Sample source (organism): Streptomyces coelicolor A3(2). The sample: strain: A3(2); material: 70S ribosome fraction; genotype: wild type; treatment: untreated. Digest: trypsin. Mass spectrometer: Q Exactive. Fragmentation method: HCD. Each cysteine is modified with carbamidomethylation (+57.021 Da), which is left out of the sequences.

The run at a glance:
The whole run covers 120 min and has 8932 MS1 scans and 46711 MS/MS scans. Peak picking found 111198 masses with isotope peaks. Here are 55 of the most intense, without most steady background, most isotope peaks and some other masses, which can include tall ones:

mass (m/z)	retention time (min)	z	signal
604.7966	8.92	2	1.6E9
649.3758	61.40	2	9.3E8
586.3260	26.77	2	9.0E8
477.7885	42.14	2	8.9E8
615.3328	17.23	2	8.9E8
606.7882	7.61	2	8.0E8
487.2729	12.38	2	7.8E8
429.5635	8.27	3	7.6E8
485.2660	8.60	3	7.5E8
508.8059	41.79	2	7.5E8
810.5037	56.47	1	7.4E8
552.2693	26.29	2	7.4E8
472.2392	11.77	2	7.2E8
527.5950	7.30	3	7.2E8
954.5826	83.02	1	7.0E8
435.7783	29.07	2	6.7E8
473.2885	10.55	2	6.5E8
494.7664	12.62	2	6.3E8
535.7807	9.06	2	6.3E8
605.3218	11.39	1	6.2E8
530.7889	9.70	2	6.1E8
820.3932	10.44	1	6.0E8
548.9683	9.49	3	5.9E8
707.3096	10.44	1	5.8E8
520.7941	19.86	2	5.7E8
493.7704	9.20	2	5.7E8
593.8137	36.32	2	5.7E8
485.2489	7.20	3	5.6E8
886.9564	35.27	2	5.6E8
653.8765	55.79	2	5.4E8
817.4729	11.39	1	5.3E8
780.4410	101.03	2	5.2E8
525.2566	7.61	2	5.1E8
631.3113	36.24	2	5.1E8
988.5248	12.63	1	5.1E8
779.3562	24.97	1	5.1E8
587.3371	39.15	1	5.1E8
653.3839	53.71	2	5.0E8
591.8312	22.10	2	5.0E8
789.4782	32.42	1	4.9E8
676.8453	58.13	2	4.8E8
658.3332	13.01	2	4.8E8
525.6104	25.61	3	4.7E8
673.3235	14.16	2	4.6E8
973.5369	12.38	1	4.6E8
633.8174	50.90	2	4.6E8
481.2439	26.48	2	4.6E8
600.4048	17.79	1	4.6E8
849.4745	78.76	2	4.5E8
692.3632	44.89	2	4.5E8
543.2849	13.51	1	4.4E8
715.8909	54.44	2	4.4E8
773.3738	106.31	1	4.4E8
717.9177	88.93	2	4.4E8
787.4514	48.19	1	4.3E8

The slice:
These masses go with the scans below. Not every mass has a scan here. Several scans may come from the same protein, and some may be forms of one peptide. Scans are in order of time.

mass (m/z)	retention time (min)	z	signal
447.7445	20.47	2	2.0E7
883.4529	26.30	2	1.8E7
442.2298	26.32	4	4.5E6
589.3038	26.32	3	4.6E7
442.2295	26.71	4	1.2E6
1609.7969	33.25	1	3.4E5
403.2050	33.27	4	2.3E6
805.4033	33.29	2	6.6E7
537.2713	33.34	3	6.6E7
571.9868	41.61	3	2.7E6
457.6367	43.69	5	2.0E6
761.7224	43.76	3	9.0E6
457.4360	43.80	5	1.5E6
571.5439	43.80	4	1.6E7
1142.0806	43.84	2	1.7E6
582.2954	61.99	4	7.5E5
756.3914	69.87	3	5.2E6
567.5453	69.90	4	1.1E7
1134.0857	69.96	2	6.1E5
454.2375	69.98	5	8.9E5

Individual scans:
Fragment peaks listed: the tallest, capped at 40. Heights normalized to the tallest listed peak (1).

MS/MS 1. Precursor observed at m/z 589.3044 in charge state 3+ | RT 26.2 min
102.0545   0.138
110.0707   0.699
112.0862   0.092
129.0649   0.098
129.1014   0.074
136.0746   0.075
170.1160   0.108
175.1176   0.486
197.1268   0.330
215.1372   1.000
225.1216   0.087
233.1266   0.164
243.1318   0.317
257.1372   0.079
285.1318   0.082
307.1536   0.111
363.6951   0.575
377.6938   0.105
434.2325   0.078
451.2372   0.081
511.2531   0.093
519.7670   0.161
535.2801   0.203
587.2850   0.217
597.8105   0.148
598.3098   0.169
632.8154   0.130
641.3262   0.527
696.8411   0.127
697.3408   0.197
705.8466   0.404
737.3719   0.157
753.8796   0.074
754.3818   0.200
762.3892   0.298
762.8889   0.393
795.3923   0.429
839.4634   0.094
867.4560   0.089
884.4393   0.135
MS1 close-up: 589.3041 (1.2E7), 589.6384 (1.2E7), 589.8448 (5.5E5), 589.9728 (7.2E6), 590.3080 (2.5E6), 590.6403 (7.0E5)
ID: ELLESGVHFGHQTRR (0.99)
Fragment ions: 215.1372 a2 | 110.0707 imm. H | 641.3262 y11 2+ | 175.1176 y1 | 705.8466 y12 2+ | 762.8889 y13 2+ isotope | 243.1318 b2 | 762.3892 y13 2+ | 697.3408 y12-H2O 2+ isotope | 598.3098 y10 2+ isotope | 519.7670 y8 2+ | 737.3719 y6-NH3 | 597.8105 y10 2+ | 102.0545 a1 | 884.4393 y7-NH3 | 632.8154 y11-NH3 2+ | 696.8411 y12-H2O 2+ | 511.2531 y8-NH3 2+ | 112.0862 imm. R-NH3 | 225.1216 b2-H2O | 285.1318 internal HF | 451.2372 y7 2+ | 257.1372 internal HF-CO | 753.8796 y13-NH3 2+

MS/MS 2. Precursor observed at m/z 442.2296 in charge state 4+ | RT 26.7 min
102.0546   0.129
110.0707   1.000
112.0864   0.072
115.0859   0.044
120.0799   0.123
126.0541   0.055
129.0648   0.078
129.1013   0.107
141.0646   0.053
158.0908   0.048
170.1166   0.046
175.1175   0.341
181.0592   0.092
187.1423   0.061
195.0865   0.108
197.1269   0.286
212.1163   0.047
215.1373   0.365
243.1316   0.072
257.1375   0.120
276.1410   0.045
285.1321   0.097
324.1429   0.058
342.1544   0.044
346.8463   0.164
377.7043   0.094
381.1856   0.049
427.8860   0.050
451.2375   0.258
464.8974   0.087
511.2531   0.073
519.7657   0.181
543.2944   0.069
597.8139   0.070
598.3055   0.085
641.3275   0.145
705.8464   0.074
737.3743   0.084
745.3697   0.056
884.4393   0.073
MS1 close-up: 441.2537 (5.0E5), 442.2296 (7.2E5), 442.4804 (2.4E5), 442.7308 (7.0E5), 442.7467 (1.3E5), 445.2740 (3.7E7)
Same neutral mass as scan 1, at another charge. The peaks in common include that scan's b2, y1, y7 2+, y8 2+, y10 2+, y11 2+ and y12 2+.
ID: ELLESGVHFGHQTRR (0.99)
Fragment ions: 110.0707 imm. H | 215.1373 a2 | 175.1175 y1 | 451.2375 y7 2+ | 519.7657 y8 2+ | 346.8463 y8 3+ | 641.3275 y11 2+ | 102.0546 a1 | 120.0799 imm. F | 257.1375 internal HF-CO | 195.0865 internal GH | 285.1321 internal HF | 377.7043 y6 2+ | 737.3743 y6-NH3 | 705.8464 y12 2+ | 511.2531 y8-NH3 2+ | 884.4393 y7-NH3 | 112.0864 imm. R-NH3 | 243.1316 b2 | 597.8139 y10 2+ | 543.2944 y4-NH3 | 427.8860 y11 3+ | 381.1856 internal SGVH | 158.0908 y1-NH3 | 342.1544 internal HFG

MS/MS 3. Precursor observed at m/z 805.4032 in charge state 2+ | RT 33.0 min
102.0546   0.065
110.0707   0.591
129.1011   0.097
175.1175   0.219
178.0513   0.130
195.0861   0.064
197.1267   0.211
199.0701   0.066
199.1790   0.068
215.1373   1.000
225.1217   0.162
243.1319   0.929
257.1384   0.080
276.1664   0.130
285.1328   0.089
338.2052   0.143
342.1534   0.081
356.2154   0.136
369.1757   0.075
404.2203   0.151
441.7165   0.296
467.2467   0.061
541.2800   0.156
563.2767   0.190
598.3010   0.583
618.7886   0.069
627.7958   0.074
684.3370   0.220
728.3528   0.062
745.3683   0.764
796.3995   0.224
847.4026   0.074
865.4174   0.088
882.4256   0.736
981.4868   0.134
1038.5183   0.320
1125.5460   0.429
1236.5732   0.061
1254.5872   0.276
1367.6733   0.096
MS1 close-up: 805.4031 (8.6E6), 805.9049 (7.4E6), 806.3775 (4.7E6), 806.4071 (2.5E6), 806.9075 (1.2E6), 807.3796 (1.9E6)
Against scan 2, this peptide measures about 156.10 Da lighter. The peaks in common include scan 2's b2 and y1. Shifted by that mass, divided by the ion's charge: that scan's y8 2+ to 441.7165 (y7 2+ here), y11 2+ to 563.2767 (y10 2+ here), y12 2+ to 627.7958 (y11 2+ here).
ID: ELLESGVHFGHQTR (0.99)
Fragment ions: 215.1373 a2 | 243.1319 b2 | 745.3683 y6 | 882.4256 y7 | 110.0707 imm. H | 598.3010 y5 | 1125.5460 y10 | 1038.5183 y9 | 441.7165 y7 2+ | 1254.5872 y11 | 796.3995 precursor-H2O 2+ | 684.3370 y12 2+ | 175.1175 y1 | 563.2767 y10 2+ | 225.1217 b2-H2O | 541.2800 y4 | 404.2203 y3 | 338.2052 b3-H2O | 356.2154 b3 | 981.4868 y8 | 276.1664 y2 | 1367.6733 y12 | 285.1328 internal HF | 342.1534 internal HFG | 257.1384 internal HF-CO | 627.7958 y11 2+ | 618.7886 y11-H2O 2+ | 102.0546 a1 | 195.0861 internal GH | 467.2467 b4-H2O | 1236.5732 y11-H2O

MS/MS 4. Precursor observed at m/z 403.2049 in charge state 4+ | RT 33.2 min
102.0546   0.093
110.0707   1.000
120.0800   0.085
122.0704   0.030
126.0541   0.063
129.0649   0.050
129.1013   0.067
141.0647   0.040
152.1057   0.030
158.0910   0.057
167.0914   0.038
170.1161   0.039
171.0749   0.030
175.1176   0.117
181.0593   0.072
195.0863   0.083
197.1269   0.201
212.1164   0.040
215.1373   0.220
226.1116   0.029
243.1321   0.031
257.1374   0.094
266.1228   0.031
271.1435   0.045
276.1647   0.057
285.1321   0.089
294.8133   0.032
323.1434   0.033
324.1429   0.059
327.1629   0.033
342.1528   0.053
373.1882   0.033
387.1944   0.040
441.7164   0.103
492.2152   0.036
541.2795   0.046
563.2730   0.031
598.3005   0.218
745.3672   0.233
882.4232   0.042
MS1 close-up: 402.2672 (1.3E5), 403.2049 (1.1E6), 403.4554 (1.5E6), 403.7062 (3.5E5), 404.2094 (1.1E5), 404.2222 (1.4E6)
The same neutral mass as scan 3, in a different charge state and at about the same time. The peaks in common include that scan's y1, y2, y4, y5, y6, y7, y7 2+ and y10 2+.
ID: ELLESGVHFGHQTR (0.99)
Fragment ions: 110.0707 imm. H | 745.3672 y6 | 215.1373 a2 | 598.3005 y5 | 175.1176 y1 | 441.7164 y7 2+ | 257.1374 internal HF-CO | 102.0546 a1 | 285.1321 internal HF | 120.0800 imm. F | 195.0863 internal GH | 158.0910 y1-NH3 | 276.1647 y2 | 342.1528 internal HFG | 541.2795 y4 | 271.1435 y4 2+ | 882.4232 y7 | 387.1944 y3-NH3 | 167.0914 internal GH-CO | 373.1882 y6 2+ | 323.1434 internal GHQ | 294.8133 y7 3+ | 563.2730 y10 2+ | 266.1228 internal HQ | 243.1321 b2

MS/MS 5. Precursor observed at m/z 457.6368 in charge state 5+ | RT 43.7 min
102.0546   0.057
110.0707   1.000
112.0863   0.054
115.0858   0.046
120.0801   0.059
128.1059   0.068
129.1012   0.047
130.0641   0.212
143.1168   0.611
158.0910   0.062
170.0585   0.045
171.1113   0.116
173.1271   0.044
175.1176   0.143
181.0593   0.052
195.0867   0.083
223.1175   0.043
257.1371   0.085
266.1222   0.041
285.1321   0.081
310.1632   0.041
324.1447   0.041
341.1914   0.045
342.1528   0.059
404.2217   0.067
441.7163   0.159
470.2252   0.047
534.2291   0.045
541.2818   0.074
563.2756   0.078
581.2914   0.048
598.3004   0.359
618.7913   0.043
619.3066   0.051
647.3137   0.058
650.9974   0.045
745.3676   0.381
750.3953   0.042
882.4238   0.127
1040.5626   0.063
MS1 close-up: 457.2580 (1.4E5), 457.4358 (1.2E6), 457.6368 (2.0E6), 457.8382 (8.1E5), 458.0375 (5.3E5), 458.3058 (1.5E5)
ID: AVVTM(+15.99)RELLESGVHFGHQTR as its M+1 isotope (0.90)
Fragment ions: 110.0707 imm. H | 143.1168 a2 | 745.3676 y6 | 598.3004 y5 | 441.7163 y7 2+ | 175.1176 y1 | 882.4238 y7 | 171.1113 b2 | 257.1371 internal HF-CO | 195.0867 internal GH | 285.1321 internal HF | 563.2756 y10 2+ | 541.2818 y4 | 404.2217 y3 | 158.0910 y1-NH3 | 342.1528 internal HFG | 120.0801 imm. F | 102.0546 imm. E | 112.0863 imm. R-NH3 | 534.2291 internal TM(+15.99)RE | 618.7913 y11-H2O 2+ | 266.1222 internal HQ

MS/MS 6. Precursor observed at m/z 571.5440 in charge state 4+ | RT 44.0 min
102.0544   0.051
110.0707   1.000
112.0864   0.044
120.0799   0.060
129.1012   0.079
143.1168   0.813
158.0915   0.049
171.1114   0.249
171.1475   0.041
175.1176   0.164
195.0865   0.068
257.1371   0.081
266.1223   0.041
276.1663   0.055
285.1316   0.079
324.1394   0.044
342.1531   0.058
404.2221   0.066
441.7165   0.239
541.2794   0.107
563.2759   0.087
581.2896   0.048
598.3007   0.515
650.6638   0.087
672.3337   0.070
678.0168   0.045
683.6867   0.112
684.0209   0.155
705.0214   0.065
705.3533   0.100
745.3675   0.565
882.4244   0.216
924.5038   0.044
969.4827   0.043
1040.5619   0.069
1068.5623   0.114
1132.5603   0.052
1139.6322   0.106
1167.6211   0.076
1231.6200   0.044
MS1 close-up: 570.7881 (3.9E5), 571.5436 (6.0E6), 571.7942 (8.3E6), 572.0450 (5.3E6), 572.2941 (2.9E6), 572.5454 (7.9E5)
Against scan 3, the neutral mass is about 673.36 Da heavier. Recurring here: that scan's y2, y3, y4, y5, y6, y7, y7 2+ and y10 2+.
ID: AVVTM(+15.99)RELLESGVHFGHQTR (0.90)
Fragment ions: 110.0707 imm. H | 143.1168 a2 | 745.3675 y6 | 598.3007 y5 | 171.1114 b2 | 441.7165 y7 2+ | 882.4244 y7 | 175.1176 y1 | 541.2794 y4 | 705.3533 y18 3+ isotope | 563.2759 y10 2+ | 257.1371 internal HF-CO | 285.1316 internal HF | 195.0865 internal GH | 404.2221 y3 | 705.0214 y18 3+ | 120.0799 imm. F | 342.1531 internal HFG | 276.1663 y2 | 102.0544 imm. E | 158.0915 y1-NH3 | 112.0864 imm. R-NH3 | 266.1223 internal HQ

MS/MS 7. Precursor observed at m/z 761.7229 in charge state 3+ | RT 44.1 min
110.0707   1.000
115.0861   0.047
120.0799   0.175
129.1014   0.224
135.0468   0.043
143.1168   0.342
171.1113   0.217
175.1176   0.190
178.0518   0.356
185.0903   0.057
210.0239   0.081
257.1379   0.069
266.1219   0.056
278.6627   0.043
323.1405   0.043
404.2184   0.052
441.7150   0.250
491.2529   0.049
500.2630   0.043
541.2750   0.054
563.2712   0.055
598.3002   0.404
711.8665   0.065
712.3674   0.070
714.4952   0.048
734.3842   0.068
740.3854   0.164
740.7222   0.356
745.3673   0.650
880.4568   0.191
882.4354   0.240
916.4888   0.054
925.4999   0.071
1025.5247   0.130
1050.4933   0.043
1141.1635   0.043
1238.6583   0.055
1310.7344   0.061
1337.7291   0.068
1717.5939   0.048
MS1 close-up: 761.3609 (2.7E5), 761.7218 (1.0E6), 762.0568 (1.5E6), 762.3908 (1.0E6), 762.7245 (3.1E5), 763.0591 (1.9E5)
Same neutral mass as scan 6, in a different charge state and at about the same time. The peaks in common include scan 6's y1, y3, y4, y5, y6, y7, y7 2+ and y10 2+.
ID: AVVTM(+15.99)RELLESGVHFGHQTR (0.99)
Fragment ions: 110.0707 imm. H | 745.3673 y6 | 598.3002 y5 | 740.7222 precursor-CH4SO 3+ isotope | 143.1168 a2 | 441.7150 y7 2+ | 882.4354 y7 | 171.1113 b2 | 175.1176 y1 | 120.0799 imm. F | 740.3854 precursor-CH4SO 3+ | 1337.7291 b13-CH4SO | 266.1219 internal HQ | 563.2712 y10 2+ | 1238.6583 b12-CH4SO | 541.2750 y4 | 916.4888 b8 | 404.2184 y3 | 491.2529 y8 2+ | 500.2630 b5-H2O | 323.1405 internal GHQ

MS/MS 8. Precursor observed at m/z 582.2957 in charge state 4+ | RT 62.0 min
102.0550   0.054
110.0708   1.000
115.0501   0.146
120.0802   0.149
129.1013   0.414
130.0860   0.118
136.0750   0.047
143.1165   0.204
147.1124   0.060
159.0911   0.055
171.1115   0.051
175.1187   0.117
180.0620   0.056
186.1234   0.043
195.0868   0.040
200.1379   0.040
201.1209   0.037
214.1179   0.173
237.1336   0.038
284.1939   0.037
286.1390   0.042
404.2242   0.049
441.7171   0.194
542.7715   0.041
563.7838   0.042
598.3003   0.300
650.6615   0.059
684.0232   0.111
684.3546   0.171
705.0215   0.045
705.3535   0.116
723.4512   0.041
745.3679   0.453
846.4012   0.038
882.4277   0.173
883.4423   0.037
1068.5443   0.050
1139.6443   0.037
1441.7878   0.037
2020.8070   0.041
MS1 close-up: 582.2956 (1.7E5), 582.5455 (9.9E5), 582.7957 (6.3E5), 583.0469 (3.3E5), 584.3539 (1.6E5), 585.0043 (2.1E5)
Relative to scan 6, the neutral mass is about 43.01 Da heavier. Recurring here: scan 6's y1, y3, y5, y6, y7, y7 2+ and y18 3+. Moved by the same mass: that scan's b2 to 214.1179.
ID: (+43.01)-AVVTM(+15.99)RELLESGVHFGHQTR (0.85)
Fragment ions: 110.0708 imm. H | 745.3679 y6 | 598.3003 y5 | 441.7171 y7 2+ | 882.4277 y7 | 214.1179 b2 | 684.3546 y12 2+ | 120.0802 imm. F | 115.0501 b1 | 175.1187 y1 | 102.0550 imm. E | 404.2242 y3 | 705.0215 y18 3+ | 186.1234 a2 | 195.0868 internal GH | 846.4012 b7 | 237.1336 internal VH | 201.1209 internal VT | 883.4423 y15 2+

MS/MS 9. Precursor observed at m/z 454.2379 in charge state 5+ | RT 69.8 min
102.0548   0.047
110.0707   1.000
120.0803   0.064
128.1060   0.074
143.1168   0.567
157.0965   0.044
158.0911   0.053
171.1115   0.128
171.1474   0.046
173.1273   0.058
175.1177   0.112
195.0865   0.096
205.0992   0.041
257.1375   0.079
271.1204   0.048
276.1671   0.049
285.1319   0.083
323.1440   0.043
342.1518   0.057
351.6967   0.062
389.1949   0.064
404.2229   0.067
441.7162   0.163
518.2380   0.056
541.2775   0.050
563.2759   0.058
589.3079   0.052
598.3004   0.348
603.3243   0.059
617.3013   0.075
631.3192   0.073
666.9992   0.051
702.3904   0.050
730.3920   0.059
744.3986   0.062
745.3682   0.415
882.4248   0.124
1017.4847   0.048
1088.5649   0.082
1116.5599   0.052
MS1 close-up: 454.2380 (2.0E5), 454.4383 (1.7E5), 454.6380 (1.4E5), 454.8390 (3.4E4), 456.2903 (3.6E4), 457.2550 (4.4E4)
Relative to scan 7, the neutral mass is about 15.99 Da lighter. The peaks in common include that scan's y1, y3, y4, y5, y6, y7, y7 2+ and y10 2+.
ID: AVVTMRELLESGVHFGHQTR (0.99)
Fragment ions: 110.0707 imm. H | 143.1168 a2 | 745.3682 y6 | 598.3004 y5 | 441.7162 y7 2+ | 171.1115 b2 | 882.4248 y7 | 175.1177 y1 | 195.0865 internal GH | 285.1319 internal HF | 257.1375 internal HF-CO | 404.2229 y3 | 120.0803 imm. F | 389.1949 internal TMR | 563.2759 y10 2+ | 342.1518 internal HFG | 518.2380 internal TMRE | 158.0911 y1-NH3 | 589.3079 y15 3+ | 541.2775 y4 | 276.1671 y2 | 102.0548 imm. E | 157.0965 internal GV | 323.1440 internal GHQ

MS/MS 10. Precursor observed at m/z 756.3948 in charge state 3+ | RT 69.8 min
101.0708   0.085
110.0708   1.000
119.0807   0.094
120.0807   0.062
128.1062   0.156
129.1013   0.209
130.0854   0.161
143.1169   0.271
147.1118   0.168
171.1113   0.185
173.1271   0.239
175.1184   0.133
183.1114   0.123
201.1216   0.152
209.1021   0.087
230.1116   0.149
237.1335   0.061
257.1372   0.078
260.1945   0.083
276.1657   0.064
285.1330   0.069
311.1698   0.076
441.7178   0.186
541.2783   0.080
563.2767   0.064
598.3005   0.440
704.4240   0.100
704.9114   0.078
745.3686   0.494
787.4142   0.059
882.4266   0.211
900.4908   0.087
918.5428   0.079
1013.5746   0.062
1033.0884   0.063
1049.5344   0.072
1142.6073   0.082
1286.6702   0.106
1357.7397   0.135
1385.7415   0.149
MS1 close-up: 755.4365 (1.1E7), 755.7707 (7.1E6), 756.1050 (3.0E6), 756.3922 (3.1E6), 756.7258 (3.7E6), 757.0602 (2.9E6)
Same neutral mass as scan 9, at another charge and at about the same time. The peaks in common include that scan's y1, y2, y4, y5, y6, y7, y7 2+ and y10 2+.
ID: AVVTMRELLESGVHFGHQTR (0.99)
Fragment ions: 110.0708 imm. H | 745.3686 y6 | 598.3005 y5 | 143.1169 a2 | 173.1271 internal VT-CO | 882.4266 y7 | 441.7178 y7 2+ | 171.1113 b2 | 201.1216 internal VT | 230.1116 internal QT | 1385.7415 b13 | 1357.7397 a13 | 175.1184 y1 | 183.1114 internal VT-H2O | 1286.6702 b12 | 900.4908 b8 | 101.0708 imm. Q | 1142.6073 b10 | 541.2783 y4 | 257.1372 internal HF-CO | 285.1330 internal HF | 276.1657 y2 | 563.2767 y10 2+ | 1013.5746 b9 | 120.0807 imm. F | 237.1335 internal VH | 787.4142 b7

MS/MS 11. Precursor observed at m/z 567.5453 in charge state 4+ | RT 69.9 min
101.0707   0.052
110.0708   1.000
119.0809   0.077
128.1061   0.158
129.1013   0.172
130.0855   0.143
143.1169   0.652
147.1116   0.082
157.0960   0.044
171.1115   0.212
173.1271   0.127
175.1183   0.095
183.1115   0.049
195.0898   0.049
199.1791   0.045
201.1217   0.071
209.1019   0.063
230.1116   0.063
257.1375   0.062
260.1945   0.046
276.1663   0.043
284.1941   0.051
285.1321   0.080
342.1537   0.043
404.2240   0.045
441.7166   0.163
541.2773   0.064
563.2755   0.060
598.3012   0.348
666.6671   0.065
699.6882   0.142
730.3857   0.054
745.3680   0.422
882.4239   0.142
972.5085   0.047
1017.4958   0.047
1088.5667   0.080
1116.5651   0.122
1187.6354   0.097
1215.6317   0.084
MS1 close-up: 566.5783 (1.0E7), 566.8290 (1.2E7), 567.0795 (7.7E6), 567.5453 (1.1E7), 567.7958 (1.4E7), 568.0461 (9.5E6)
Same neutral mass as scan 9, at another charge and at about the same time. The peaks in common include that scan's y2, y3, y4, y5, y6, y7, y7 2+ and y10 2+.
ID: AVVTMRELLESGVHFGHQTR (0.99)
Fragment ions: 110.0708 imm. H | 143.1169 a2 | 745.3680 y6 | 598.3012 y5 | 171.1115 b2 | 129.1013 internal GV-CO | 441.7166 y7 2+ | 699.6882 y18 3+ | 882.4239 y7 | 173.1271 internal VT-CO | 175.1183 y1 | 285.1321 internal HF | 201.1217 internal VT | 666.6671 y17 3+ | 541.2773 y4 | 230.1116 internal QT | 257.1375 internal HF-CO | 563.2755 y10 2+ | 101.0707 imm. Q | 183.1115 internal VT-H2O | 404.2240 y3 | 157.0960 internal GV | 276.1663 y2 | 342.1537 internal HFG

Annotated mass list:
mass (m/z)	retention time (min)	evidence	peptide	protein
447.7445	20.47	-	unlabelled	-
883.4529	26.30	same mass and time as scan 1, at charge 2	ELLESGVHFGHQTRR	rpsB
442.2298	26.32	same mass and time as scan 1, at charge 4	ELLESGVHFGHQTRR	rpsB
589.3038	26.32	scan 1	ELLESGVHFGHQTRR	rpsB
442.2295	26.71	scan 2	ELLESGVHFGHQTRR	rpsB
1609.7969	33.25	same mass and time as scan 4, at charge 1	ELLESGVHFGHQTR	rpsB
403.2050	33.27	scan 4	ELLESGVHFGHQTR	rpsB
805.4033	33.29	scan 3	ELLESGVHFGHQTR	rpsB
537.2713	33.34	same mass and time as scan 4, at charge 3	ELLESGVHFGHQTR	rpsB
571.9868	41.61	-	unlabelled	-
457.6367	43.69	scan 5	AVVTM(+15.99)RELLESGVHFGHQTR as its M+1 isotope	rpsB
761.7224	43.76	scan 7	AVVTM(+15.99)RELLESGVHFGHQTR	rpsB
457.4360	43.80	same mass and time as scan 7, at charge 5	AVVTM(+15.99)RELLESGVHFGHQTR	rpsB
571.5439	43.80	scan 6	AVVTM(+15.99)RELLESGVHFGHQTR	rpsB
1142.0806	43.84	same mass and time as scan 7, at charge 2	AVVTM(+15.99)RELLESGVHFGHQTR	rpsB
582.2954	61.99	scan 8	(+43.01)-AVVTM(+15.99)RELLESGVHFGHQTR	rpsB
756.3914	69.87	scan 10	AVVTMRELLESGVHFGHQTR	rpsB
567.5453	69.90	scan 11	AVVTMRELLESGVHFGHQTR	rpsB
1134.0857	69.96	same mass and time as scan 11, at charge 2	AVVTMRELLESGVHFGHQTR	rpsB
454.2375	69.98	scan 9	AVVTMRELLESGVHFGHQTR	rpsB

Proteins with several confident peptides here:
- Scans 1, 2, 3, 4, 5, 6, 7, 8, 9, 10 and 11: 3 peptides of Small ribosomal subunit protein uS2 (rpsB, O31212). These scans cover residues 2-22 of its 310 residues.